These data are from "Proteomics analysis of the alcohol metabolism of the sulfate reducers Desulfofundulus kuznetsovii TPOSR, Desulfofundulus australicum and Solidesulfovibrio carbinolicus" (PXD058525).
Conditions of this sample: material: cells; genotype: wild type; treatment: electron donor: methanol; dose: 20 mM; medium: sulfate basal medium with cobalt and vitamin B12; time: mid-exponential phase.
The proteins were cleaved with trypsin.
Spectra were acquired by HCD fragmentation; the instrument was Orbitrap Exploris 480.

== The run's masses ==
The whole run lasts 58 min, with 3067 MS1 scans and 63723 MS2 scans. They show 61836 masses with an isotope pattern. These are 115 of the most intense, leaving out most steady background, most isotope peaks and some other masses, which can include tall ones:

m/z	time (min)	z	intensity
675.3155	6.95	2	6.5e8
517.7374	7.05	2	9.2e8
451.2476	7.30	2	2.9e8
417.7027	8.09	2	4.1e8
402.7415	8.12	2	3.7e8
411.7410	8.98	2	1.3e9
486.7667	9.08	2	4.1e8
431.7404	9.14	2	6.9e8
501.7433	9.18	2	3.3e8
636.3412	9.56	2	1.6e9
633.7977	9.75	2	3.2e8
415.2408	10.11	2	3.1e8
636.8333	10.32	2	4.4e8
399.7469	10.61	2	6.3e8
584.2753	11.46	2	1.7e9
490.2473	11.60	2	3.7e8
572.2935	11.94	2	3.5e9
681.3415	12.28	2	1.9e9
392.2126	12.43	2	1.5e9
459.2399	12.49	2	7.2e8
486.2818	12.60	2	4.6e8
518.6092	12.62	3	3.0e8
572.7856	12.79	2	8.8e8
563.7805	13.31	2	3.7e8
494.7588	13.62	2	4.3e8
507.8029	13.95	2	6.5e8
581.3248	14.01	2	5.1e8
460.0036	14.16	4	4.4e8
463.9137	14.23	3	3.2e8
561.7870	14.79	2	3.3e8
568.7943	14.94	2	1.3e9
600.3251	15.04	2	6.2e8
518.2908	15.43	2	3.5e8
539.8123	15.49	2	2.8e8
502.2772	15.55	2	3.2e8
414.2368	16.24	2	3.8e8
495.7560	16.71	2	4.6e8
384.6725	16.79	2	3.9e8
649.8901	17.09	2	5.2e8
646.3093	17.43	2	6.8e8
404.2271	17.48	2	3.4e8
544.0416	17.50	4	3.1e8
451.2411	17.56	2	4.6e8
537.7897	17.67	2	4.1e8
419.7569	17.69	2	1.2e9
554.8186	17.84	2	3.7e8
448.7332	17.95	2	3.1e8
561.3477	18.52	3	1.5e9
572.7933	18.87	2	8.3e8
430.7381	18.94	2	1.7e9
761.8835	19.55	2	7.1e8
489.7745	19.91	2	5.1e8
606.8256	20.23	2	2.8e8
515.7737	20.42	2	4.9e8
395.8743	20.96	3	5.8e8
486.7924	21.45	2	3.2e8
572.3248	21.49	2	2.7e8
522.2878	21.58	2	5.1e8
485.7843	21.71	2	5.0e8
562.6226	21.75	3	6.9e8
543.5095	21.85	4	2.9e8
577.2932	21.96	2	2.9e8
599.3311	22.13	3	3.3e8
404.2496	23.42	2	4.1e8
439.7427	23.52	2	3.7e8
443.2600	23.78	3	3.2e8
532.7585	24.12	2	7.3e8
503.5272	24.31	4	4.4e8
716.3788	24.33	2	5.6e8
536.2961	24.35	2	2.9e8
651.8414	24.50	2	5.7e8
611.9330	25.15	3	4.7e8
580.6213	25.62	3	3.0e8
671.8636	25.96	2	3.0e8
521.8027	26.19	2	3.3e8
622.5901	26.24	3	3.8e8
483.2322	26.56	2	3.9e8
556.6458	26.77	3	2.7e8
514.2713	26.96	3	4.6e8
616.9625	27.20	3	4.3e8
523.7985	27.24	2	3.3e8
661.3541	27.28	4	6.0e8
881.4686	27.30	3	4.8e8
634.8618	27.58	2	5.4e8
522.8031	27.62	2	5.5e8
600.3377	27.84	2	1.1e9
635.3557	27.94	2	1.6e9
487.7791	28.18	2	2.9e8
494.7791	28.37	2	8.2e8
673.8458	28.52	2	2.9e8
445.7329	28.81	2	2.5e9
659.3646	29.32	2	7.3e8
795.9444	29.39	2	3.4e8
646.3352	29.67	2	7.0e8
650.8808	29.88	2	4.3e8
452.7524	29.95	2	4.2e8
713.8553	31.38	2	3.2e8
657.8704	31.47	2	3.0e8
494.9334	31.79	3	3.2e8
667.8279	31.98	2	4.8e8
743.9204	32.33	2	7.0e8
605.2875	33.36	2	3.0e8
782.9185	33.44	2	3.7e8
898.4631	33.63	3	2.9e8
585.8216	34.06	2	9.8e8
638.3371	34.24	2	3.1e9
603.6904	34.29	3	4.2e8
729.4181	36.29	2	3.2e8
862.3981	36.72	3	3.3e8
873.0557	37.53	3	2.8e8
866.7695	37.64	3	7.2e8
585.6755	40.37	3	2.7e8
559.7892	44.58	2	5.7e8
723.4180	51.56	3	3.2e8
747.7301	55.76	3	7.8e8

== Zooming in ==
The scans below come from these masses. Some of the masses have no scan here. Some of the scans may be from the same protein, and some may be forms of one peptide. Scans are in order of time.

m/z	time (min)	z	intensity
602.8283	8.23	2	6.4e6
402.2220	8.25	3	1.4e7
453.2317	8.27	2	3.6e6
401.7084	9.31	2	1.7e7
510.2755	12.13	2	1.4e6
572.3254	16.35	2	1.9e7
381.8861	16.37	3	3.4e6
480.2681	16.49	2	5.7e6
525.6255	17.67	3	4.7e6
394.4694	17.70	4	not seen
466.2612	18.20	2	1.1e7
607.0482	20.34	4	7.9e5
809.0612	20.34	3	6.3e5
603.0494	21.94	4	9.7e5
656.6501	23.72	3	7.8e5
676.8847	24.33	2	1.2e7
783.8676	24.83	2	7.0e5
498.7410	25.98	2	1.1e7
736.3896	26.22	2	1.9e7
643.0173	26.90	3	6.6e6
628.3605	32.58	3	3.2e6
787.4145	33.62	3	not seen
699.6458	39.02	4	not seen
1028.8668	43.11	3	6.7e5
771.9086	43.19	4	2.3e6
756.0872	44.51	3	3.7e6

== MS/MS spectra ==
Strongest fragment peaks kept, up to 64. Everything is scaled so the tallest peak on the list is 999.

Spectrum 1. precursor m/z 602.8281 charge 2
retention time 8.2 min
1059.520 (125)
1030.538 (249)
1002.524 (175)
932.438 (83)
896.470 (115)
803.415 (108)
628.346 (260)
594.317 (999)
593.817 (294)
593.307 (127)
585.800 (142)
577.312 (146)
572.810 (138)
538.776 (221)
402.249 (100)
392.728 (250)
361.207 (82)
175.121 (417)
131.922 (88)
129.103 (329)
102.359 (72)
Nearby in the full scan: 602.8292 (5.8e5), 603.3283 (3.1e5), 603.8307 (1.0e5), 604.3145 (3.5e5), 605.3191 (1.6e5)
Likeliest peptide: KYERPEQVR
Certainty: near certain, 99%
Also possible: none found
Source protein: Periplasmic chaperone PpiD (C3Y92_03140, A0A4P6HMG5, Solidesulfovibrio carbinolicus)
Interpreted peaks: y1 at 175.121 | y6++ at 392.728 | y3 at 402.249 | y8++ at 538.776 | b4 at 577.312 | p-H2O++ at 593.817 | p-NH3++ at 594.317 | y5 at 628.346 | b6 at 803.415 | y7-NH3 at 896.470 | b8 at 1030.538 | y8-NH3 at 1059.520

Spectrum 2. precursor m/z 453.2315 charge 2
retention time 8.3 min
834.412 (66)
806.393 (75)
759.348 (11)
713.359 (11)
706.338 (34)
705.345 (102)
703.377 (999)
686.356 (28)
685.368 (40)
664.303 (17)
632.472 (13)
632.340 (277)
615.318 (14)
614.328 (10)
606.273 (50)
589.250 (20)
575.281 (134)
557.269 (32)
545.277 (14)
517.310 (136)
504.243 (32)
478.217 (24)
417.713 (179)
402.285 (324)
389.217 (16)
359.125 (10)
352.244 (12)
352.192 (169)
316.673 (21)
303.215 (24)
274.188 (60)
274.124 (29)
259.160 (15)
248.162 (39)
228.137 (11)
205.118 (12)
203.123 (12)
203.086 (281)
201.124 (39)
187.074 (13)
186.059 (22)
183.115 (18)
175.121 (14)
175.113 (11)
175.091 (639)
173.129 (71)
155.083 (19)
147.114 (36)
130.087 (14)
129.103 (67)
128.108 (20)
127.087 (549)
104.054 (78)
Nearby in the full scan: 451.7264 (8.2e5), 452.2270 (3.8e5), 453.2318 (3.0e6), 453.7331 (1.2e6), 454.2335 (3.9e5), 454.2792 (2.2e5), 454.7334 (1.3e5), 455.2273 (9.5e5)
Likeliest peptide: AMADDVRK
Certainty: near certain, 99%
Also possible: none found
Source protein: Periplasmic chaperone PpiD (C3Y92_03140, A0A4P6HMG5, Solidesulfovibrio carbinolicus)
Interpreted peaks: immonium M at 104.054 | y1-H2O at 129.103 | y1-NH3 at 130.087 | y1 at 147.114 | a2 at 175.091 | int(AD) at 187.074 | b2 at 203.086 | y4++ at 259.160 | b3 at 274.124 | y2 at 303.215 | y5++ at 316.673 | y6++ at 352.192 | y3 at 402.285 | y7++ at 417.713 | y4 at 517.310 | y5-H2O at 614.328 | y5-NH3 at 615.318 | y5 at 632.340 | y6-H2O at 685.368 | y6-NH3 at 686.356 | y6 at 703.377 | b7 at 759.348 | y7 at 834.412

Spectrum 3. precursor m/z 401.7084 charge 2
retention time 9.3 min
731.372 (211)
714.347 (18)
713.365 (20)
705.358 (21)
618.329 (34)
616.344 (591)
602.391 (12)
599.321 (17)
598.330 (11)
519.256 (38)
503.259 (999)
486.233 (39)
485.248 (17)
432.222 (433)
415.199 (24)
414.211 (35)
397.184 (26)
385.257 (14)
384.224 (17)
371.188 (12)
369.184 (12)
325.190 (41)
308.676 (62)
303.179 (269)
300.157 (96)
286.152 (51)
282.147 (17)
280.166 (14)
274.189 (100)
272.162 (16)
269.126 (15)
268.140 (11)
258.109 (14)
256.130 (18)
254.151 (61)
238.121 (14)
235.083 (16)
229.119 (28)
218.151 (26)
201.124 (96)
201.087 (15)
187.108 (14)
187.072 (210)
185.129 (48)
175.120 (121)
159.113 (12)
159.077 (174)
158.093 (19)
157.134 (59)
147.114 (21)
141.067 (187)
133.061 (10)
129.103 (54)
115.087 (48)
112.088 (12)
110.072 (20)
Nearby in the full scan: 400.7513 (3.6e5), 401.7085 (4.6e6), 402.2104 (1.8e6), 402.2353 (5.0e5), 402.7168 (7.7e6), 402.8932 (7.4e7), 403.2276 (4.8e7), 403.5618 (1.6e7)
Likeliest peptide: ADLAEQR
Certainty: near certain, 99%
Also possible: none found
Source protein: Periplasmic chaperone PpiD (C3Y92_03140, A0A4P6HMG5, Solidesulfovibrio carbinolicus)
Interpreted peaks: immonium R-NH3 at 112.088 | int(LA-CO) at 157.134 | y1-NH3 at 158.093 | a2 at 159.077 | y1 at 175.120 | int(LA) at 185.129 | b2 at 187.072 | int(AE) at 201.087 | int(DL-CO) at 201.124 | int(DL) at 229.119 | int(EQ) at 258.109 | a3 at 272.162 | b3-H2O at 282.147 | y2-NH3 at 286.152 | b3 at 300.157 | y2 at 303.179 | y5++ at 308.676 | y3-H2O at 414.211 | y3-NH3 at 415.199 | y3 at 432.222 | y4-H2O at 485.248 | y4-NH3 at 486.233 | y4 at 503.259 | y5-H2O at 598.330 | y5-NH3 at 599.321 | y5 at 616.344 | y6-H2O at 713.365 | y6-NH3 at 714.347 | y6 at 731.372

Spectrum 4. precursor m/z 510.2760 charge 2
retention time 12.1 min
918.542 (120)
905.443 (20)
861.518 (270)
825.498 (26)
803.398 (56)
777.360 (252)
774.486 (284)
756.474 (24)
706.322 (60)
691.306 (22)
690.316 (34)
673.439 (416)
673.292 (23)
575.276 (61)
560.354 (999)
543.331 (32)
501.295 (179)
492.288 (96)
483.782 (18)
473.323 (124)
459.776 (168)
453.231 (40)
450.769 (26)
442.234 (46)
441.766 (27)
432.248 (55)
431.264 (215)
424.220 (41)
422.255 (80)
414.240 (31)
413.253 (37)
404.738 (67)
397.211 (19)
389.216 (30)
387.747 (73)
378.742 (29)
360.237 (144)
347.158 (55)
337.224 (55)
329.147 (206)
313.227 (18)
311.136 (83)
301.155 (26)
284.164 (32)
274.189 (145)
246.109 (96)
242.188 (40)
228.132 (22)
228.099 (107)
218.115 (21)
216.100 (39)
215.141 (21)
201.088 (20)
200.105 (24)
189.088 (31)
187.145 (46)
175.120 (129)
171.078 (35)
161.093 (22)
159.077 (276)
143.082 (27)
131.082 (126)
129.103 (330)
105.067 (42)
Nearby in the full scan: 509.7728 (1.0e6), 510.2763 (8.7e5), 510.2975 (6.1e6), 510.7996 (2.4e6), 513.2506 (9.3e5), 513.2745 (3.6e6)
Likeliest peptide: LKAMADDVR selected as M+1
Certainty: very likely, 90%
Also possible: none found
Source protein: Periplasmic chaperone PpiD (C3Y92_03140, A0A4P6HMG5, Solidesulfovibrio carbinolicus)
Interpreted peaks: y1 at 175.120 | b2 at 242.188 | y2 at 274.189 | b3 at 313.227 | y3 at 389.216 | y8++ at 453.231 | y5 at 575.276 | y6 at 706.322 | y7 at 777.360

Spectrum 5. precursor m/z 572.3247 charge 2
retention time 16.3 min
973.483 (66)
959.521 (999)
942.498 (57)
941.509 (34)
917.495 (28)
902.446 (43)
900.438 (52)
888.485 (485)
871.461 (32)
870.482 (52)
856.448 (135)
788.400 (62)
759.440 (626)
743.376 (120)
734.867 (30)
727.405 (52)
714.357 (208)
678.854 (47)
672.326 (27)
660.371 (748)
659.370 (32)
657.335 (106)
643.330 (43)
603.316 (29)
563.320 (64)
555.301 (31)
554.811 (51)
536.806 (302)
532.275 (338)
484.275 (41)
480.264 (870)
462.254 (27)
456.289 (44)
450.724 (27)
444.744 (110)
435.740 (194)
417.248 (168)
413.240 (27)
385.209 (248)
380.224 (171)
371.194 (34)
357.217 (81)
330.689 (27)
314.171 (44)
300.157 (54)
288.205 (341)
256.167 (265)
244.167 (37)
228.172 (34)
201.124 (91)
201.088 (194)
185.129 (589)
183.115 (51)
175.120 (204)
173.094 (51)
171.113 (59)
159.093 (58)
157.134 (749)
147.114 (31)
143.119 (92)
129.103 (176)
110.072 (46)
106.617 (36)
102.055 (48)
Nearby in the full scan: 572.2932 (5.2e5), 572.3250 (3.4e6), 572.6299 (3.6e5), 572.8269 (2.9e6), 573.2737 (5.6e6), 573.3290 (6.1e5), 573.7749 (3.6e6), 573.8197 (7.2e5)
Likeliest peptide: ALAEVKDEIR
Certainty: near certain, 99%
Also possible: none found
Source protein: Periplasmic chaperone PpiD (C3Y92_03140, A0A4P6HMG5, Solidesulfovibrio carbinolicus)
Interpreted peaks: immonium E at 102.055 | a2 at 157.134 | int(AE-CO) at 173.094 | y1 at 175.120 | b2 at 185.129 | int(AE) at 201.088 | a3 at 228.172 | b3 at 256.167 | y2 at 288.205 | int(AEV) at 300.157 | int(LAE) at 314.171 | y5++ at 330.689 | a4 at 357.217 | y6++ at 380.224 | b4 at 385.209 | int(LAEV) at 413.240 | y3 at 417.248 | y7-H2O++ at 435.740 | y7++ at 444.744 | y8++ at 480.264 | b5 at 484.275 | y4 at 532.275 | y9++ at 536.806 | p-H2O++ at 563.320 | y5 at 660.371 | b7 at 727.405 | y6 at 759.440 | b8 at 856.448 | y7-NH3 at 871.461 | y7 at 888.485 | y8-H2O at 941.509 | y8-NH3 at 942.498 | y8 at 959.521

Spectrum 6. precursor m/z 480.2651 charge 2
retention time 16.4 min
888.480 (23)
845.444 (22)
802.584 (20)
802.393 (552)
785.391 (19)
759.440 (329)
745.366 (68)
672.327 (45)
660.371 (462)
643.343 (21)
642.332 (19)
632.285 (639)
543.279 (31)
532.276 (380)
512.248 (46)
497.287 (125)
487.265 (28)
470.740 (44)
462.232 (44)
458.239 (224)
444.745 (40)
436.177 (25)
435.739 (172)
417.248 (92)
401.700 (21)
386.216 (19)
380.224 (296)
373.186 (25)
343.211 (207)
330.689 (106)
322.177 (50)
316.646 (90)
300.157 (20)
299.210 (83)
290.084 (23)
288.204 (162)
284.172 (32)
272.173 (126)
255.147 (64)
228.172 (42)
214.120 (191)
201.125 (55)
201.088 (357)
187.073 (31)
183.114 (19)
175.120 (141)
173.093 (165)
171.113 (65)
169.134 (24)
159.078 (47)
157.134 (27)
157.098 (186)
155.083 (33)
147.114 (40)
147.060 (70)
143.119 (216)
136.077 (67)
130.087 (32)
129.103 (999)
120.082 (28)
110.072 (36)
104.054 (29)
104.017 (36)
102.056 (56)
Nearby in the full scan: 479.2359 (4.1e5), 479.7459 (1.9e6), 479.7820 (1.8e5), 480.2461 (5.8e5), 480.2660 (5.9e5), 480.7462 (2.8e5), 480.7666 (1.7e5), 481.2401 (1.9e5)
Relative to scan 5, this peptide measures about 184.12 Da lighter. Shared peaks include scan 5's y3, y4, y5, y5++, y6, y6++, y7 and y7++. Moved by the same mass: that scan's b4 to 201.088 (b2 here), b5 to 300.157 (b3 here), b7 to 543.279 (b5 here), b8 to 672.327 (b6 here).
Likeliest peptide: AEVKDEIR
Certainty: near certain, 99%
Also possible: none found
Source protein: Periplasmic chaperone PpiD (C3Y92_03140, A0A4P6HMG5, Solidesulfovibrio carbinolicus)
Interpreted peaks: immonium E at 102.056 | a2 at 173.093 | y1 at 175.120 | b2 at 201.088 | y2 at 288.204 | b3 at 300.157 | y5-NH3++ at 322.177 | y5++ at 330.689 | y6++ at 380.224 | y3 at 417.248 | y7-H2O++ at 435.739 | y7++ at 444.745 | y4 at 532.276 | b5 at 543.279 | y5-NH3 at 643.343 | y5 at 660.371 | b6 at 672.327 | y6 at 759.440 | y7 at 888.480

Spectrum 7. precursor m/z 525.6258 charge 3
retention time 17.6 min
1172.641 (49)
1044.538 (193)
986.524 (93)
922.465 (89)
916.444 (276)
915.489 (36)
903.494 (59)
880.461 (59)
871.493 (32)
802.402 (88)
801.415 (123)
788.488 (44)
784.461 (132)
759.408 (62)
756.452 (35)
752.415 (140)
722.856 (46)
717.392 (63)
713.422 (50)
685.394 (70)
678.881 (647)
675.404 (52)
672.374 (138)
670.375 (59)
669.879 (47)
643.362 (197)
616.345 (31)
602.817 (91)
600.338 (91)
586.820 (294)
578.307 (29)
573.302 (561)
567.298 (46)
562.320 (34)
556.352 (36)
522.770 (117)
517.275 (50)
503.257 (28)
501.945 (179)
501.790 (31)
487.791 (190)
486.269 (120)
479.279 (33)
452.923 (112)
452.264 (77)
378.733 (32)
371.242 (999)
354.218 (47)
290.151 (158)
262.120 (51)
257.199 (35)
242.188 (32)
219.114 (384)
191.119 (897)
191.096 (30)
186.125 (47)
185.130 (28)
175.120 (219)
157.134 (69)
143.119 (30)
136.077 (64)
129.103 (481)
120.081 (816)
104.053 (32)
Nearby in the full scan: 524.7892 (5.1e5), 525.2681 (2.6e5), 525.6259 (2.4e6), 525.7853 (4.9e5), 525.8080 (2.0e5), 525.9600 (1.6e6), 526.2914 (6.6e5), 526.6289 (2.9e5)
Likeliest peptide: AFALKKDEVSDPVR
Certainty: near certain, 99%
Also possible: none found
Source protein: Periplasmic chaperone PpiD (C3Y92_03140, A0A4P6HMG5, Solidesulfovibrio carbinolicus)
Interpreted peaks: immonium F at 120.081 | int(AL-CO) at 157.134 | y1 at 175.120 | int(AL) at 185.130 | y3++ at 186.125 | a2 at 191.119 | b2 at 219.114 | int(LK) at 242.188 | int(KK) at 257.199 | b3 at 290.151 | y3-NH3 at 354.218 | y3 at 371.242 | y12+++ at 452.923 | y4 at 486.269 | b9++ at 501.790 | y13+++ at 501.945 | y9++ at 522.770 | y5 at 573.302 | y10-NH3++ at 578.307 | y10++ at 586.820 | b11++ at 602.817 | y11++ at 643.362 | y12-H2O++ at 669.879 | y12-H2O++ iso1 at 670.375 | y6 at 672.374 | y12++ at 678.881 | y13++ at 752.415 | y7 at 801.415 | b8 at 903.494 | y8 at 916.444 | y9 at 1044.538 | y10 at 1172.641
Probably mixed in: VAYTIEQAR [z=2] - y4 at 503.257 | y5 at 616.345 | y6 at 717.392 | y7 at 880.461

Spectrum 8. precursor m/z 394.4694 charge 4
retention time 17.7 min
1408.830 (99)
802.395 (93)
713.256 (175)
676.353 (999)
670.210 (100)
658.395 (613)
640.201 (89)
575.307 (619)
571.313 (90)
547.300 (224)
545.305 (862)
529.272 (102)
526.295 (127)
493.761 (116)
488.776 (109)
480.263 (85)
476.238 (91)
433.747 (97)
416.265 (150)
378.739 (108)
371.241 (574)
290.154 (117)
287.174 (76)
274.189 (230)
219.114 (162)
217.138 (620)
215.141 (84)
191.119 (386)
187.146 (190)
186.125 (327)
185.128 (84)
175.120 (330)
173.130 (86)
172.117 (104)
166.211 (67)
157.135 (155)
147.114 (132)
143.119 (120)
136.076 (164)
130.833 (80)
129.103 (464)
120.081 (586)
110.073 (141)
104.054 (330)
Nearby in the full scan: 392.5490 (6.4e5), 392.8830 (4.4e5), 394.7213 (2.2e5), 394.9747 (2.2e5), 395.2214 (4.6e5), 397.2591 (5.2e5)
Same neutral mass as scan 7, at another charge and at about the same time. Shared peaks include scan 7's b2, b3, y1, y3 and y3++.
Likeliest peptide: AFALKKDEVSDPVR
Certainty: very likely, 90%
Also possible: none found
Source protein: Periplasmic chaperone PpiD (C3Y92_03140, A0A4P6HMG5, Solidesulfovibrio carbinolicus)
Interpreted peaks: immonium F at 120.081 | y1 at 175.120 | y3++ at 186.125 | a2 at 191.119 | b2 at 219.114 | y2 at 274.189 | b3 at 290.154 | y3 at 371.241 | b10++ at 545.305

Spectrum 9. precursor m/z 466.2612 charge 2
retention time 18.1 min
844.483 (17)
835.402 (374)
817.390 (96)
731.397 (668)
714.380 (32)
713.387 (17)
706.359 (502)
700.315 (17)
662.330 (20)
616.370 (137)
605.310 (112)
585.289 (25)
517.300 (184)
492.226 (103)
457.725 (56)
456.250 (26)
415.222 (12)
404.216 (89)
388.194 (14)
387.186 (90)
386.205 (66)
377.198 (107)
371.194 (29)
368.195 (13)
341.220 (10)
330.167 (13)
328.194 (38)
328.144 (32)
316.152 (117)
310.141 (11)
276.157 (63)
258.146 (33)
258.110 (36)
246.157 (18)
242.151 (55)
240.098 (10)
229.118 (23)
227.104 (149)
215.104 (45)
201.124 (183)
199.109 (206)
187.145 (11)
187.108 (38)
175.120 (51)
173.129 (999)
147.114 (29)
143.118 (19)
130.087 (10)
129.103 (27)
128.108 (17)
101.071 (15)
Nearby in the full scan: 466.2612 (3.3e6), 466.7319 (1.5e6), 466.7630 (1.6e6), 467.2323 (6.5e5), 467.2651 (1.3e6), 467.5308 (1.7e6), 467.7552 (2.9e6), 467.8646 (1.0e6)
Likeliest peptide: SLDVIQEK
Certainty: near certain, 99%
Also possible: none found
Source protein: Periplasmic chaperone PpiD (C3Y92_03140, A0A4P6HMG5, Solidesulfovibrio carbinolicus)
Interpreted peaks: immonium Q at 101.071 | y1-H2O at 129.103 | y1-NH3 at 130.087 | y1 at 147.114 | a2 at 173.129 | int(DV-CO) at 187.108 | b2 at 201.124 | int(DV) at 215.104 | int(LD) at 229.118 | int(QE-H2O) at 240.098 | int(IQ) at 242.151 | int(QE) at 258.110 | y2-H2O at 258.146 | y2 at 276.157 | b3 at 316.152 | int(VIQ) at 341.220 | int(IQE) at 371.194 | y3-H2O at 386.205 | y3-NH3 at 387.186 | y3 at 404.216 | b4 at 415.222 | int(DVIQ) at 456.250 | y4 at 517.300 | y5 at 616.370 | y6-H2O at 713.387 | y6 at 731.397 | y7 at 844.483

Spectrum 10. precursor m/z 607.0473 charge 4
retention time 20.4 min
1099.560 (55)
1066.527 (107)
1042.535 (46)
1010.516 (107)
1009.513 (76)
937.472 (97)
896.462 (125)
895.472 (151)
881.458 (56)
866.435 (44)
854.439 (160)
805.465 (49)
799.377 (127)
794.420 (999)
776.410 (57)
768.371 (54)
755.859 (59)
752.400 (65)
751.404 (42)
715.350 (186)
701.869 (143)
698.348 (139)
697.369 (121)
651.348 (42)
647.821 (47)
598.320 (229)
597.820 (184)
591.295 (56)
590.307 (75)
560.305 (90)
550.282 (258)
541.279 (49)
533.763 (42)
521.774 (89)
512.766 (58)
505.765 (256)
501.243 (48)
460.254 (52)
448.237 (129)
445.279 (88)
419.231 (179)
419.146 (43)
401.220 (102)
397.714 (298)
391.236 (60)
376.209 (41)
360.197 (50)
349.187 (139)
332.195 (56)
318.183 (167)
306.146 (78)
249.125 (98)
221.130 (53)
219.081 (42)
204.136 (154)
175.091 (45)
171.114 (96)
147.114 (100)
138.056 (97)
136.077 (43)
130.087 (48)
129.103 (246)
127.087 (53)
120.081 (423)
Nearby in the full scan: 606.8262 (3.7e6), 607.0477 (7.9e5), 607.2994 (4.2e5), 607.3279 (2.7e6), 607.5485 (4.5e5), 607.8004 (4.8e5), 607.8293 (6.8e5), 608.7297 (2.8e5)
Likeliest peptide: AM[Oxidation]AKPAEISDTDIEADYKANQK
Certainty: near certain, 99%
Also possible: none found
Source protein: Periplasmic chaperone PpiD (C3Y92_03140, A0A4P6HMG5, Solidesulfovibrio carbinolicus)
Interpreted peaks: y1-H2O at 129.103 | y1-NH3 at 130.087 | immonium Y at 136.077 | y1 at 147.114 | b2 at 219.081 | y6++ at 376.209 | y4 at 460.254 | y9++ at 533.763 | y10++ at 590.307 | y11++ at 647.821 | b7-CH4SO at 651.348 | y12++ at 698.348 | b7 at 715.350 | y6 at 751.404 | y13++ at 755.859 | y14++ at 799.377 | y7 at 866.435 | y8 at 937.472 | y9 at 1066.527
Probably mixed in: LGFTPHDIQGK [z=2] - b2 at 171.114 | y2 at 204.136 | b3 at 318.183 | y3 at 332.195 | b4 at 419.231 | y4 at 445.279 | y5 at 560.305 | y6 at 697.369 | b7 at 768.371 | y7 at 794.420 | b8 at 881.458 | y8 at 895.472 | b9 at 1009.513 | y9 at 1042.535 | y10 at 1099.560

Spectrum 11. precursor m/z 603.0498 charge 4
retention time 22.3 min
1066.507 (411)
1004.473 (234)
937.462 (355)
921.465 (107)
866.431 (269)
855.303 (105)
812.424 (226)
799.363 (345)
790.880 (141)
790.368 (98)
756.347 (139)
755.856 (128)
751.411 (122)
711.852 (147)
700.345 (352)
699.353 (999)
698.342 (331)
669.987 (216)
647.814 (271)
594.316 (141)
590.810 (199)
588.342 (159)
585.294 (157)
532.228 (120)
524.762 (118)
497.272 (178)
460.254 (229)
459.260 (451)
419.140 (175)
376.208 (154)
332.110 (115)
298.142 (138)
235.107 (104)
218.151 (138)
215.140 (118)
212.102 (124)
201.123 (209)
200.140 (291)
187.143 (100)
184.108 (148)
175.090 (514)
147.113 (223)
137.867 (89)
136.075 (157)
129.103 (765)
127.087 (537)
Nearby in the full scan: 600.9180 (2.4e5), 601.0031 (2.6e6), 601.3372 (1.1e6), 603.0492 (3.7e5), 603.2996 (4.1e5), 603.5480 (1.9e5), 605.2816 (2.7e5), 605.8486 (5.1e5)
Compared with scan 10, this peptide measures about 15.99 Da lighter. Recurring here: that scan's y6++, y7, y8, y9, y11++, y12++, y13++ and y14++. Moved by the same mass: that scan's b7 to 699.353.
Likeliest peptide: AMAKPAEISDTDIEADYKANQK
Certainty: near certain, 99%
Also possible: none found
Source protein: Periplasmic chaperone PpiD (C3Y92_03140, A0A4P6HMG5, Solidesulfovibrio carbinolicus)
Interpreted peaks: y1-H2O at 129.103 | immonium Y at 136.075 | y1 at 147.113 | a2 at 175.090 | int(AK) at 200.140 | int(IS) at 201.123 | int(DTD) at 332.110 | y6++ at 376.208 | int(SDTD) at 419.140 | y4 at 460.254 | y9-H2O++ at 524.762 | y5 at 588.342 | y11++ at 647.814 | y18+++ at 669.987 | y12++ at 698.342 | b7 at 699.353 | y6 at 751.411 | y13++ at 755.856 | y14-H2O++ at 790.368 | y14++ at 799.363 | b8 at 812.424 | y7 at 866.431 | y8 at 937.462 | y18++ at 1004.473 | y9 at 1066.507

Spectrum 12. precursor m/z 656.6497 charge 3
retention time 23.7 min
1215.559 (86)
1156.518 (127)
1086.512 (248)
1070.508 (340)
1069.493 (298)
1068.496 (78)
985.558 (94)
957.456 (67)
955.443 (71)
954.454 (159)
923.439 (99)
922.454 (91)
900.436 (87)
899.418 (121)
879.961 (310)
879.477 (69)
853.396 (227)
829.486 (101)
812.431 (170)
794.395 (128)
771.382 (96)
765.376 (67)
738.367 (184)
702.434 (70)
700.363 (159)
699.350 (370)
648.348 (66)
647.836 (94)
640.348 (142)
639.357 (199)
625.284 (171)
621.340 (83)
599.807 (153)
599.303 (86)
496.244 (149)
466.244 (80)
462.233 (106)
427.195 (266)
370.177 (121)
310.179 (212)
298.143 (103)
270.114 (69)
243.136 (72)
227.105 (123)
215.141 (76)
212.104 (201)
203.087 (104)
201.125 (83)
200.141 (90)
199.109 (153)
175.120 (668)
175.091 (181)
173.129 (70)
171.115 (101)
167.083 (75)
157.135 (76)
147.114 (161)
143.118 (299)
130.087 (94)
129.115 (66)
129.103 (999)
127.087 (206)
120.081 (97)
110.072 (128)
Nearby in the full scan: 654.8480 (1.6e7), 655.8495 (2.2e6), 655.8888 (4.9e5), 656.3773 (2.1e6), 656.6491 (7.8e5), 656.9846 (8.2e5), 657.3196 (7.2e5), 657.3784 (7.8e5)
Relative to scan 11, this peptide measures about 441.24 Da lighter. Recurring here: that scan's b7, b8 and y1. Shifted by that mass, divided by the ion's charge: scan 11's y11++ to 427.195 (y7++ here).
Likeliest peptide: AMAKPAEISDTDIEADYK
Certainty: near certain, 99%
Also possible: none found
Source protein: Periplasmic chaperone PpiD (C3Y92_03140, A0A4P6HMG5, Solidesulfovibrio carbinolicus)
Interpreted peaks: y1-H2O at 129.103 | y1-NH3 at 130.087 | y1 at 147.114 | a2 at 175.091 | b2 at 203.087 | int(PAE) at 298.143 | y2 at 310.179 | y7++ at 427.195 | y4 at 496.244 | y5 at 625.284 | b7 at 699.350 | y6 at 738.367 | b8 at 812.431 | y7 at 853.396 | y8 at 954.454 | y10 at 1156.518

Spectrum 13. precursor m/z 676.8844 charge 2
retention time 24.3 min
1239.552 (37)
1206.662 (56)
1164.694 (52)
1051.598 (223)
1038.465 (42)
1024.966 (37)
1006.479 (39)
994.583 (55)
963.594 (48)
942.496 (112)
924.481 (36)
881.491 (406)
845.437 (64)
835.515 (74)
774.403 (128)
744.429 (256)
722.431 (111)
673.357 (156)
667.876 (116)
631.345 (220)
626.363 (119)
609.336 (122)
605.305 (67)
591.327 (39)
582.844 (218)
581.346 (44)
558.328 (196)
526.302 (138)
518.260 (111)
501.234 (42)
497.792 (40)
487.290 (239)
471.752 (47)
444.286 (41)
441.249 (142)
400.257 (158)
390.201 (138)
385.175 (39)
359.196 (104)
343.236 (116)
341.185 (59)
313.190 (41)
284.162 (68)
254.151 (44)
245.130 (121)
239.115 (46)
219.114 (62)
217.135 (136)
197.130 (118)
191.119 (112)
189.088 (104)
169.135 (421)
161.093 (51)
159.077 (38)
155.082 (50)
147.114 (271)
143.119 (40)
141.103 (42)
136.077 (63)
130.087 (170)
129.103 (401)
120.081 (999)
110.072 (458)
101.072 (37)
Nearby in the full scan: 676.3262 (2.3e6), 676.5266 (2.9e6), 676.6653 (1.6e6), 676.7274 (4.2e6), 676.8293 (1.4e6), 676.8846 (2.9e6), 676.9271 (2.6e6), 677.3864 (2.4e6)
Likeliest peptide: TSLGLHLIQGGEK
Certainty: near certain, 99%
Also possible: none found
Source protein: Periplasmic chaperone PpiD (C3Y92_03140, A0A4P6HMG5, Solidesulfovibrio carbinolicus)
Interpreted peaks: immonium Q at 101.072 | immonium H at 110.072 | y1-H2O at 129.103 | y1-NH3 at 130.087 | y1 at 147.114 | a2 at 161.093 | b2 at 189.088 | b3-H2O at 284.162 | b4-H2O at 341.185 | b4 at 359.196 | y4 at 390.201 | y8++ at 441.249 | y9++ at 497.792 | y5-NH3 at 501.234 | y5 at 518.260 | y10++ at 526.302 | a6 at 581.346 | y11++ at 582.844 | b6-H2O at 591.327 | b6 at 609.336 | y12++ at 626.363 | y6 at 631.345 | p-H2O++ at 667.876 | b7 at 722.431 | y7 at 744.429 | b8 at 835.515 | y8 at 881.491 | y9 at 994.583 | y10 at 1051.598 | y11 at 1164.694 | b12 at 1206.662

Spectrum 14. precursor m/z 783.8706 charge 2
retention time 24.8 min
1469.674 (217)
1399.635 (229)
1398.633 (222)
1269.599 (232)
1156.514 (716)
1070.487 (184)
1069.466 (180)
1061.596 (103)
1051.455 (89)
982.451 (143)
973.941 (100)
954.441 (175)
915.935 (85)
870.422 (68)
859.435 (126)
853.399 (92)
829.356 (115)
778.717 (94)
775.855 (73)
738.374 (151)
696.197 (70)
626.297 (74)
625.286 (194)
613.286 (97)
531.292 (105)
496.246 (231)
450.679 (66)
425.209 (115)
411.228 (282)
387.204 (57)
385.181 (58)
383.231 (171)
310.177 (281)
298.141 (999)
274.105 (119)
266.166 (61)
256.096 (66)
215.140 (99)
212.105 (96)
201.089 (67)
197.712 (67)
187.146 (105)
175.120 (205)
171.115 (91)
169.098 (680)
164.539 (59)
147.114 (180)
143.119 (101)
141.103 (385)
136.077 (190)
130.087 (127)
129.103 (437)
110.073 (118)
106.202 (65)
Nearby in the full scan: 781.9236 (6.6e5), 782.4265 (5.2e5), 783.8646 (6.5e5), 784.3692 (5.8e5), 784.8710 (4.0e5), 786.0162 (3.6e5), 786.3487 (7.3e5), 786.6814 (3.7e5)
Relative to scan 12, this peptide measures about 401.20 Da lighter. The peaks in common include scan 12's y1, y2, y4, y5, y6, y7, y8 and y10. Shifted by that mass: scan 12's b7 to 298.141 (b3 here), b8 to 411.228 (b4 here).
Likeliest peptide: PAEISDTDIEADYK
Certainty: near certain, 99%
Also possible: none found
Source protein: Periplasmic chaperone PpiD (C3Y92_03140, A0A4P6HMG5, Solidesulfovibrio carbinolicus)
Interpreted peaks: y1-H2O at 129.103 | y1-NH3 at 130.087 | immonium Y at 136.077 | a2 at 141.103 | y1 at 147.114 | b2 at 169.098 | int(AE) at 201.089 | b3 at 298.141 | y2 at 310.177 | a4 at 383.231 | b4 at 411.228 | y3 at 425.209 | y4 at 496.246 | b6 at 613.286 | y5 at 625.286 | y11-H2O++ at 626.297 | y6 at 738.374 | b8 at 829.356 | y7 at 853.399 | y8 at 954.441 | y9-H2O at 1051.455 | y9 at 1069.466 | y10 at 1156.514 | y11 at 1269.599 | y12 at 1398.633 | y12 iso1 at 1399.635 | y13 at 1469.674

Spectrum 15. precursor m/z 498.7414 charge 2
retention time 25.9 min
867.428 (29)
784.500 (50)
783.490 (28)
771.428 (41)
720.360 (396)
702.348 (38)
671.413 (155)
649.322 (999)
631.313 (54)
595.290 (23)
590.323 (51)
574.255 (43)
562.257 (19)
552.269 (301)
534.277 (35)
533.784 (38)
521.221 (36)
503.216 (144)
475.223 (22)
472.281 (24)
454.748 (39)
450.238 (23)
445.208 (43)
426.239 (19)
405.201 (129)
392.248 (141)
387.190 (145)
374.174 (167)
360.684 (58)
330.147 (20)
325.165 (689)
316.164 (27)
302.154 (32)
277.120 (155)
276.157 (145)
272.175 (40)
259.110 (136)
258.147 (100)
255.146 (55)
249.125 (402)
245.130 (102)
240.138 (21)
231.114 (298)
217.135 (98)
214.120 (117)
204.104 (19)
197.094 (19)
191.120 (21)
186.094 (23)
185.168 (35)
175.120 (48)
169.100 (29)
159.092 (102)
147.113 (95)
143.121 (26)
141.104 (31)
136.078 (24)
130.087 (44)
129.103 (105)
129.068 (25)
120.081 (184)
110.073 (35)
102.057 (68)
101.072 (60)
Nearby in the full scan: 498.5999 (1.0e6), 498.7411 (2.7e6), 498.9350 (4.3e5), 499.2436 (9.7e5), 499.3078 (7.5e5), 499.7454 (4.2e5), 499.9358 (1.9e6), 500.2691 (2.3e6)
Likeliest peptide: EFAPFEEK
Certainty: near certain, 99%
Also possible: none found
Source protein: Periplasmic chaperone PpiD (C3Y92_03140, A0A4P6HMG5, Solidesulfovibrio carbinolicus)
Interpreted peaks: a1 at 102.057 | immonium F at 120.081 | y1-H2O at 129.103 | y1-NH3 at 130.087 | y1 at 147.113 | int(PF-CO) at 217.135 | int(PF) at 245.130 | a2 at 249.125 | y2-H2O at 258.147 | b2-H2O at 259.110 | y2 at 276.157 | b2 at 277.120 | y5++ at 325.165 | b3-H2O at 330.147 | y6++ at 360.684 | int(PFE) at 374.174 | y3-H2O at 387.190 | y3 at 405.201 | b4 at 445.208 | int(PFEE) at 503.216 | y4 at 552.269 | y5-H2O at 631.313 | y5 at 649.322 | y6-H2O at 702.348 | y6 at 720.360 | y7 at 867.428

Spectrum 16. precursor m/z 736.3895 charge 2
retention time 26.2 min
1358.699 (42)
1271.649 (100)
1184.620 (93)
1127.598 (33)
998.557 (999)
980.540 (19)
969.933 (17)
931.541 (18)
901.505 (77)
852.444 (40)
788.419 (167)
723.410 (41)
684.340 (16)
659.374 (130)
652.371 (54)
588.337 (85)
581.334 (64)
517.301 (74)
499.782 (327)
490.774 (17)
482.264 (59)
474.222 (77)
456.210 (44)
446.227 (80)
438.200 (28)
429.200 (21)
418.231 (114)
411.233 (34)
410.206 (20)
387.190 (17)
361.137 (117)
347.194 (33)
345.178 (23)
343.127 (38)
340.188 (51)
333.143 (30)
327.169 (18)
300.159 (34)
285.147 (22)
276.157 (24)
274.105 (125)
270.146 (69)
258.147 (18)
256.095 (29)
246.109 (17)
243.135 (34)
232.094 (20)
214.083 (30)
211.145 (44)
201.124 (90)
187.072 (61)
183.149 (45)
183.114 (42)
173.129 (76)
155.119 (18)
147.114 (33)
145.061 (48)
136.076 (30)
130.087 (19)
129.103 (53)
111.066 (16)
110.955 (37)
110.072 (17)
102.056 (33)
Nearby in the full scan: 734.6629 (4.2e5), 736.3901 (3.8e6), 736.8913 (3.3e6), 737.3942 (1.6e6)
Likeliest peptide: LSSGEPLEAAVAAEK
Certainty: near certain, 99%
Also possible: none found
Source protein: Periplasmic chaperone PpiD (C3Y92_03140, A0A4P6HMG5, Solidesulfovibrio carbinolicus)
Interpreted peaks: immonium E at 102.056 | y1-H2O at 129.103 | y1-NH3 at 130.087 | int(SG) at 145.061 | y1 at 147.114 | a2 at 173.129 | b2-H2O at 183.114 | int(PL-CO) at 183.149 | int(GE) at 187.072 | b2 at 201.124 | int(PL) at 211.145 | int(SSG-H2O) at 214.083 | int(SSG) at 232.094 | int(LE) at 243.135 | int(SGE-H2O) at 256.095 | y2-H2O at 258.147 | b3-H2O at 270.146 | int(SGE) at 274.105 | y2 at 276.157 | b4-H2O at 327.169 | int(EPL) at 340.188 | b4 at 345.178 | y3 at 347.194 | int(SSGE) at 361.137 | y4 at 418.231 | a5 at 446.227 | b5-H2O at 456.210 | b5 at 474.222 | int(PLEAA) at 482.264 | y10-H2O++ at 490.774 | y10++ at 499.782 | y5 at 517.301 | int(PLEAAV) at 581.334 | y6 at 588.337 | y7 at 659.374 | y8 at 788.419 | y9 at 901.505 | y10-H2O at 980.540 | y10 at 998.557 | y11 at 1127.598 | y12 at 1184.620 | y13 at 1271.649

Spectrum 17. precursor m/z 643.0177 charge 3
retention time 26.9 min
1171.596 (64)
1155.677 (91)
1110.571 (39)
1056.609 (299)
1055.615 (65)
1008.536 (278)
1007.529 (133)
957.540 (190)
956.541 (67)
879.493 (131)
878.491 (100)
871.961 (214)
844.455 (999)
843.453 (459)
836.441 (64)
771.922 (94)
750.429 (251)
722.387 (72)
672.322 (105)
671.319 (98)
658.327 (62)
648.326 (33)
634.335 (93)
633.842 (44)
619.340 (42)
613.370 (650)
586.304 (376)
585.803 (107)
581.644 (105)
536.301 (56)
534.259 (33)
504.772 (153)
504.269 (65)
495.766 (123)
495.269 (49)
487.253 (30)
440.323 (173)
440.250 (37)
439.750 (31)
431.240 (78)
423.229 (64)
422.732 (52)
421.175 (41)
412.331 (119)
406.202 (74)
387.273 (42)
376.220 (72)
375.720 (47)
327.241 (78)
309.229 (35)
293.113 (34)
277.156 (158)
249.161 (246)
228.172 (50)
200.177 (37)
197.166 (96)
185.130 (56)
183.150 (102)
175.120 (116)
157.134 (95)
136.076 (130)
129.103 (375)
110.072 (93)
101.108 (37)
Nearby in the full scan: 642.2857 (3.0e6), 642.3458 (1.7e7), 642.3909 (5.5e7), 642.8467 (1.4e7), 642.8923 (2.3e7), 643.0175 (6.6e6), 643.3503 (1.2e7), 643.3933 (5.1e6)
Compared with scan 5, this peptide measures about 783.40 Da heavier. Shared peaks include scan 5's b2 and y1. Moved by the same mass, divided by the ion's charge: scan 5's y5++ to 722.387 (y12++ here), y6++ to 771.922 (y13++ here), y7++ to 836.441 (y14++ here), y8++ to 871.961 (y15++ here).
Likeliest peptide: ALAEVKDEIRADLAEQR
Certainty: very likely, 90%
Also possible: none found
Source protein: Periplasmic chaperone PpiD (C3Y92_03140, A0A4P6HMG5, Solidesulfovibrio carbinolicus)
Interpreted peaks: immonium K at 101.108 | a2 at 157.134 | y1 at 175.120 | b2 at 185.130 | a3 at 228.172 | y9++ at 536.301 | y15+++ at 581.644 | y16+++ at 619.340 | y12++ at 722.387 | y13++ at 771.922 | y14++ at 836.441 | y15++ at 871.961
Probably mixed in: KVVIPVAGWGTR [z=2] - b3 at 327.241 | b4 at 440.323 | y8 at 843.453 | y9 at 956.541

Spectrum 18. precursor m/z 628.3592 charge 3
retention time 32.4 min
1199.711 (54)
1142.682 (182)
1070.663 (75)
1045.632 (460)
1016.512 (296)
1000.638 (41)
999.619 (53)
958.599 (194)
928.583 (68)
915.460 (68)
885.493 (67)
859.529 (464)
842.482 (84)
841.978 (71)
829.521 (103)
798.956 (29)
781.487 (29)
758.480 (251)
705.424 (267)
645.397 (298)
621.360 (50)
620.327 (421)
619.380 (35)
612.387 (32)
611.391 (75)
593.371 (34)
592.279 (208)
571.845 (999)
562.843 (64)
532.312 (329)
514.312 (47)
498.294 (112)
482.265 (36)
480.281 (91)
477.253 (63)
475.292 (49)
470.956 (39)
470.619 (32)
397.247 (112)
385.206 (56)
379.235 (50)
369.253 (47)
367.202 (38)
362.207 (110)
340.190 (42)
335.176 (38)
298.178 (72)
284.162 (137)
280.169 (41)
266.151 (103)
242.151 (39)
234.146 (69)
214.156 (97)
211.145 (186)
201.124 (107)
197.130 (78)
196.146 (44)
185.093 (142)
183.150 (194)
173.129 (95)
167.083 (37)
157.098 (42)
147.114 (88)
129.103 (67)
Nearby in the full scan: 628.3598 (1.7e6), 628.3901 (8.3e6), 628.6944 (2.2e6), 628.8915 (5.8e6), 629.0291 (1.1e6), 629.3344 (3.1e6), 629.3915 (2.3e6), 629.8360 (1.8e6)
Against scan 16, the neutral mass is about 411.29 Da heavier. Shared peaks include scan 16's b2 and y1. Moved by the same mass: scan 16's y3 to 758.480 (y7 here), y4 to 829.521 (y8 here), y5 to 928.583 (y9 here), y6 to 999.619 (y10 here), y7 to 1070.663 (y11 here).
Likeliest peptide: LSSGEPLEAAVAAEKLAVK
Certainty: near certain, 99%
Also possible: none found
Source protein: Periplasmic chaperone PpiD (C3Y92_03140, A0A4P6HMG5, Solidesulfovibrio carbinolicus)
Interpreted peaks: y1-H2O at 129.103 | y1 at 147.114 | a2 at 173.129 | b2 at 201.124 | y14++ at 705.424 | y7 at 758.480 | y8 at 829.521 | y17++ at 841.978 | y17++ iso1 at 842.482 | y18++ at 885.493 | y9 at 928.583 | y10 at 999.619 | y11 at 1070.663 | y12 at 1199.711

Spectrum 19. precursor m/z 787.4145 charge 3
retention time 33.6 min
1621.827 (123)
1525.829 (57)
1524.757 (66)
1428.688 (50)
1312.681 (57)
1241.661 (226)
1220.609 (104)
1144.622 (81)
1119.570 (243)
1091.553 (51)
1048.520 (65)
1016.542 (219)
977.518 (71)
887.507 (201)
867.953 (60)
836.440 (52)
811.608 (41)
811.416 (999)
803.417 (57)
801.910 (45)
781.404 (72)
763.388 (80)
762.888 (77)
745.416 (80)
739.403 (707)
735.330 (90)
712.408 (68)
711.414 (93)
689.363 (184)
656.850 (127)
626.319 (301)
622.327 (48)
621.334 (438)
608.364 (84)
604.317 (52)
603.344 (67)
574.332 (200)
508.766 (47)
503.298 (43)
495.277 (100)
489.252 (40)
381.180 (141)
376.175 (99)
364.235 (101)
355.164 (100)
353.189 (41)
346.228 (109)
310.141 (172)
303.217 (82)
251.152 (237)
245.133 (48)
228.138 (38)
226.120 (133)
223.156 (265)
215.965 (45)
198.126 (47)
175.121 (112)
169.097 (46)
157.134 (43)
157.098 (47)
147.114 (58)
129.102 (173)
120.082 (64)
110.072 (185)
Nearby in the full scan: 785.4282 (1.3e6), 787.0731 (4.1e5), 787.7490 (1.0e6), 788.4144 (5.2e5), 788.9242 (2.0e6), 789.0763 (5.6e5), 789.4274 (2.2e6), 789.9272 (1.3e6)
Likeliest peptide: HILMMLPPDAPQEVVDAAEKR
Certainty: near certain, 99%
Also possible: none found
Source protein: Periplasmic chaperone PpiD (C3Y92_03140, A0A4P6HMG5, Solidesulfovibrio carbinolicus)
Interpreted peaks: immonium H at 110.072 | int(AP) at 169.097 | y1 at 175.121 | int(PQ-CO) at 198.126 | a2 at 223.156 | int(PQ) at 226.120 | int(LM) at 245.133 | b2 at 251.152 | y2 at 303.217 | int(PPD) at 310.141 | b3-H2O at 346.228 | int(PQE) at 355.164 | b3 at 364.235 | int(LMM) at 376.175 | int(PPDA) at 381.180 | b4 at 495.277 | y4 at 503.298 | y9++ at 508.766 | y5 at 574.332 | y11++ at 621.334 | b5 at 626.319 | y12++ at 656.850 | y6 at 689.363 | b6 at 739.403 | y14++ at 762.888 | y14++ iso1 at 763.388 | p-H2O+++ at 781.404 | y15++ at 811.416 | b7 at 836.440 | y16++ at 867.953 | y8 at 887.507 | y9 at 1016.542 | b9 at 1048.520 | b10 at 1119.570 | y10 at 1144.622 | y11 at 1241.661 | y12 at 1312.681 | y14 at 1524.757 | y15 at 1621.827

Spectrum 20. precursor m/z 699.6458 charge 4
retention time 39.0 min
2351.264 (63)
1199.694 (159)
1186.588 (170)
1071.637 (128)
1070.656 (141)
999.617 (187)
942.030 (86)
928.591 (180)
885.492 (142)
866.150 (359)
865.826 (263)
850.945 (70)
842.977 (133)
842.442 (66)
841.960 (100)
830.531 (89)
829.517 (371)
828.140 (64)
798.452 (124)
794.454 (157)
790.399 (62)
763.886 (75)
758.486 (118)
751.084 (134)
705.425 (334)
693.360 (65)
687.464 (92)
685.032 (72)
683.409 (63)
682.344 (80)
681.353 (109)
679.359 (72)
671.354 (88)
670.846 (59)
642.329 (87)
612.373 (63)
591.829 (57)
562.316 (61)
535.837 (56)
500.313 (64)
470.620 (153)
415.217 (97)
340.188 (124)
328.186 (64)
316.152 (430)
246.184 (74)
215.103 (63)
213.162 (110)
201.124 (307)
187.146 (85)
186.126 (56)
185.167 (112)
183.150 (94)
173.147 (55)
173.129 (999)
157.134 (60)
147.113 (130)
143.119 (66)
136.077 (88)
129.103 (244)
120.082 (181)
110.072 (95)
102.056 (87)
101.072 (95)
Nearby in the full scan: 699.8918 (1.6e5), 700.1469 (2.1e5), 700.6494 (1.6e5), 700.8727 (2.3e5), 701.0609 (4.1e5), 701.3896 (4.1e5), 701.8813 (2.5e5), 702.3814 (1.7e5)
Relative to scan 18, this peptide measures about 912.50 Da heavier. The peaks in common include that scan's y8, y9, y10, y11, y12, y14++, y17++ and y18++.
Likeliest peptide: SLDVIQEKLSSGEPLEAAVAAEKLAVK
Certainty: near certain, 99%
Also possible: none found
Source protein: Periplasmic chaperone PpiD (C3Y92_03140, A0A4P6HMG5, Solidesulfovibrio carbinolicus)
Interpreted peaks: immonium Q at 101.072 | immonium E at 102.056 | y1-H2O at 129.103 | y1 at 147.113 | a2 at 173.129 | int(VI-CO) at 185.167 | b2 at 201.124 | int(VI) at 213.162 | int(DV) at 215.103 | y2 at 246.184 | b3 at 316.152 | int(LDV) at 328.186 | int(EPL) at 340.188 | b4 at 415.217 | y14+++ at 470.620 | y10++ at 500.313 | y11++ at 535.837 | b11-H2O++ at 591.829 | y14++ at 705.425 | y7 at 758.486 | b15-NH3++ at 790.399 | y23+++ at 794.454 | y16++ at 798.452 | y8 at 829.517 | y17++ at 841.960 | y25+++ at 865.826 | y18++ at 885.492 | y9 at 928.591 | y19++ at 942.030 | y10 at 999.617 | y11 at 1070.656 | y12 at 1199.694

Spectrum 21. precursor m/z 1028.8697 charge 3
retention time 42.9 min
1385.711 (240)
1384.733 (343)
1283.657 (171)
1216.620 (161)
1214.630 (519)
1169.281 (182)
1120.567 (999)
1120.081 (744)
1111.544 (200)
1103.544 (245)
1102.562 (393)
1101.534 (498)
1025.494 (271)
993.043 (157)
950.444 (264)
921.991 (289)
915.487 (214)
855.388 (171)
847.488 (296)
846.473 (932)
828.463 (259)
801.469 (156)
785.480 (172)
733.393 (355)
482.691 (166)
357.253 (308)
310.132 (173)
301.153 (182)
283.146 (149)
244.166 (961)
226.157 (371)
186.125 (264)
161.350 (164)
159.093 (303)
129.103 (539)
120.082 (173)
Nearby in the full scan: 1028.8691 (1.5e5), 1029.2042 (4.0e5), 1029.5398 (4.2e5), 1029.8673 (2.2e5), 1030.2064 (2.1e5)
Likeliest peptide: GKDFATLIPKDPTNSDGIIGEDWAWLPK
Certainty: very likely, 90%
Also possible: none found
Source protein: Periplasmic chaperone PpiD (C3Y92_03140, A0A4P6HMG5, Solidesulfovibrio carbinolicus)
Interpreted peaks: immonium F at 120.082 | y1-H2O at 129.103 | immonium W at 159.093 | b2 at 186.125 | y2-H2O at 226.157 | y2 at 244.166 | b3-H2O at 283.146 | b3 at 301.153 | y3 at 357.253 | b7 at 733.393 | b8-H2O at 828.463 | b8 at 846.473 | y7 at 915.487 | y9 at 1101.534 | y20-NH3++ at 1111.544 | y20++ at 1120.081 | y10 at 1214.630 | y23++ at 1283.657 | b13 at 1384.733

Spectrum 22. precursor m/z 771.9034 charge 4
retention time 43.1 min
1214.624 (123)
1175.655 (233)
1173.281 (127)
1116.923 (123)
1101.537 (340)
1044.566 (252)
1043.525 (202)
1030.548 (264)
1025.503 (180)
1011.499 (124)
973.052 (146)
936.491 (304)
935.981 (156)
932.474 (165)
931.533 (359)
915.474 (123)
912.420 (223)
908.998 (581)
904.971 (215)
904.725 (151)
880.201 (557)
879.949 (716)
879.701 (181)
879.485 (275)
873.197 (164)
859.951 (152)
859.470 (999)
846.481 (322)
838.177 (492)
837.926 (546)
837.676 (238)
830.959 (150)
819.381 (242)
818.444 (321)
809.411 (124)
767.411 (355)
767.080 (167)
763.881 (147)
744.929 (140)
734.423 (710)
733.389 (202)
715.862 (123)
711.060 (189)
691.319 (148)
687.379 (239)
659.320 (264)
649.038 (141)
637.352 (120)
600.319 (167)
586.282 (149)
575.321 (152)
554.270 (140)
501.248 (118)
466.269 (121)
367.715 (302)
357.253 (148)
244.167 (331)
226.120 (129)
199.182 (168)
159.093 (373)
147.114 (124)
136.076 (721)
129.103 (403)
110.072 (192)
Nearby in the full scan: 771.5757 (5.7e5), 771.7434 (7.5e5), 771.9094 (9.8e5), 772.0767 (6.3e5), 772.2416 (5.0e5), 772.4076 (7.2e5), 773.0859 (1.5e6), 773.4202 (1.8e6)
The same neutral mass as scan 21, in a different charge state and at about the same time. Recurring here: that scan's b7, b8, y2, y3, y7, y9 and y10.
Likeliest peptide: GKDFATLIPKDPTNSDGIIGEDWAWLPK
Certainty: very likely, 90%
Also possible: none found
Source protein: Periplasmic chaperone PpiD (C3Y92_03140, A0A4P6HMG5, Solidesulfovibrio carbinolicus)
Interpreted peaks: y1-H2O at 129.103 | y1 at 147.114 | immonium W at 159.093 | y2 at 244.167 | y3 at 357.253 | b5-H2O at 501.248 | b7 at 733.389 | b8 at 846.481 | y7 at 915.474 | b18++ at 935.981 | b18++ iso1 at 936.491 | y9 at 1101.537 | y10 at 1214.624

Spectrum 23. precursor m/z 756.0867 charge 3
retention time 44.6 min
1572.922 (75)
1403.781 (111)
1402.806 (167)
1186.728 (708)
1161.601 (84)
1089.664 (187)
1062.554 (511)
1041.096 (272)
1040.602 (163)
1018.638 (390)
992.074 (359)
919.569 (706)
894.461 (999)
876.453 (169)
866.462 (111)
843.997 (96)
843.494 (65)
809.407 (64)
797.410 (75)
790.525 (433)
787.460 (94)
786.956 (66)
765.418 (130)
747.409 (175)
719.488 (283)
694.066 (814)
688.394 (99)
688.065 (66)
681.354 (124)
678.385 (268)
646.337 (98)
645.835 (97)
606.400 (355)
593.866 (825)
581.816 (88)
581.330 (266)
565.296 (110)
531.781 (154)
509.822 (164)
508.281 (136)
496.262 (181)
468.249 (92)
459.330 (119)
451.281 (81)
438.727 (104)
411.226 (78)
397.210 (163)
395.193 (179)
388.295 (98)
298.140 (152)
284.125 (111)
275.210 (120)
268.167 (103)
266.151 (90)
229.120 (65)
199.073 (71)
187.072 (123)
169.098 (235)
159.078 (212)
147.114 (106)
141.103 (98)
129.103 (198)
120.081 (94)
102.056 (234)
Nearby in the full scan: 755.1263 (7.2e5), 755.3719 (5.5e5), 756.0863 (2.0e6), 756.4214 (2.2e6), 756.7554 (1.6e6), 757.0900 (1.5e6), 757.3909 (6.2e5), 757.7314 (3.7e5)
Likeliest peptide: DAPPAELGLSEPAVEAIFALKK
Certainty: near certain, 99%
Also possible: none found
Source protein: Periplasmic chaperone PpiD (C3Y92_03140, A0A4P6HMG5, Solidesulfovibrio carbinolicus)
Interpreted peaks: immonium E at 102.056 | immonium F at 120.081 | y1-H2O at 129.103 | int(AP-CO) at 141.103 | y1 at 147.114 | a2 at 159.078 | int(AP) at 169.098 | b2 at 187.072 | int(VE) at 229.120 | int(APP) at 266.151 | int(PAV) at 268.167 | y2 at 275.210 | b3 at 284.125 | int(PAE) at 298.140 | y3 at 388.295 | int(PPAE) at 395.193 | int(EPAV) at 397.210 | int(PAEL) at 411.226 | y8-H2O++ at 451.281 | y4 at 459.330 | int(PAELG) at 468.249 | int(PPAEL) at 508.281 | y9++ at 509.822 | int(PAELGL) at 581.330 | y11++ at 593.866 | y5 at 606.400 | y20+++ at 694.066 | y6 at 719.488 | y15++ at 786.956 | y15++ iso1 at 787.460 | y7 at 790.525 | y16++ at 843.494 | y16++ iso1 at 843.997 | y8 at 919.569 | y19++ at 992.074 | y9 at 1018.638 | y20++ at 1040.602 | y20++ iso1 at 1041.096 | y10 at 1089.664 | y11 at 1186.728 | y13 at 1402.806 | y15 at 1572.922

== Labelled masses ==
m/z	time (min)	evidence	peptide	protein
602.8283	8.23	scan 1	KYERPEQVR	Periplasmic chaperone PpiD (A0A4P6HMG5)
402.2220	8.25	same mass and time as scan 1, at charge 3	KYERPEQVR	Periplasmic chaperone PpiD (A0A4P6HMG5)
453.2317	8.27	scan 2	AMADDVRK	Periplasmic chaperone PpiD (A0A4P6HMG5)
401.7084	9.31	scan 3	ADLAEQR	Periplasmic chaperone PpiD (A0A4P6HMG5)
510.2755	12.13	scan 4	LKAMADDVR selected as M+1	Periplasmic chaperone PpiD (A0A4P6HMG5)
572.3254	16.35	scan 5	ALAEVKDEIR	Periplasmic chaperone PpiD (A0A4P6HMG5)
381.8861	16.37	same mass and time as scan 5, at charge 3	ALAEVKDEIR	Periplasmic chaperone PpiD (A0A4P6HMG5)
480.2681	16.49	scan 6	AEVKDEIR	Periplasmic chaperone PpiD (A0A4P6HMG5)
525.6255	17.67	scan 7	AFALKKDEVSDPVR	Periplasmic chaperone PpiD (A0A4P6HMG5)
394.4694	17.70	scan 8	AFALKKDEVSDPVR	Periplasmic chaperone PpiD (A0A4P6HMG5)
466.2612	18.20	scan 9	SLDVIQEK	Periplasmic chaperone PpiD (A0A4P6HMG5)
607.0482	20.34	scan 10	AM[Oxidation]AKPAEISDTDIEADYKANQK	Periplasmic chaperone PpiD (A0A4P6HMG5)
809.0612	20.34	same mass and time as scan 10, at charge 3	AM[Oxidation]AKPAEISDTDIEADYKANQK	Periplasmic chaperone PpiD (A0A4P6HMG5)
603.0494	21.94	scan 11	AMAKPAEISDTDIEADYKANQK	Periplasmic chaperone PpiD (A0A4P6HMG5)
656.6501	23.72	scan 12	AMAKPAEISDTDIEADYK	Periplasmic chaperone PpiD (A0A4P6HMG5)
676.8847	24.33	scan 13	TSLGLHLIQGGEK	Periplasmic chaperone PpiD (A0A4P6HMG5)
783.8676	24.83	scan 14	PAEISDTDIEADYK	Periplasmic chaperone PpiD (A0A4P6HMG5)
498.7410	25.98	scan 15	EFAPFEEK	Periplasmic chaperone PpiD (A0A4P6HMG5)
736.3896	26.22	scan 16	LSSGEPLEAAVAAEK	Periplasmic chaperone PpiD (A0A4P6HMG5)
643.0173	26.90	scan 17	ALAEVKDEIRADLAEQR	Periplasmic chaperone PpiD (A0A4P6HMG5)
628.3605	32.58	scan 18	LSSGEPLEAAVAAEKLAVK	Periplasmic chaperone PpiD (A0A4P6HMG5)
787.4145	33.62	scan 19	HILMMLPPDAPQEVVDAAEKR	Periplasmic chaperone PpiD (A0A4P6HMG5)
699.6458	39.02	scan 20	SLDVIQEKLSSGEPLEAAVAAEKLAVK	Periplasmic chaperone PpiD (A0A4P6HMG5)
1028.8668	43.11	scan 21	GKDFATLIPKDPTNSDGIIGEDWAWLPK	Periplasmic chaperone PpiD (A0A4P6HMG5)
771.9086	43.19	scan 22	GKDFATLIPKDPTNSDGIIGEDWAWLPK	Periplasmic chaperone PpiD (A0A4P6HMG5)
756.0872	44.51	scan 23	DAPPAELGLSEPAVEAIFALKK	Periplasmic chaperone PpiD (A0A4P6HMG5)

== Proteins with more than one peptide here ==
- Scans 1, 2, 3, 4, 5, 6, 7, 8, 9, 10, 11, 12, 13, 14, 15, 16, 17, 18, 19, 20, 21, 22 and 23: 20 peptides of Periplasmic chaperone PpiD (C3Y92_03140, A0A4P6HMG5, Solidesulfovibrio carbinolicus). These scans cover residues 238-268, 271-329, 335-369, 376-392, 400-426 and 434-455 of its 650 residues.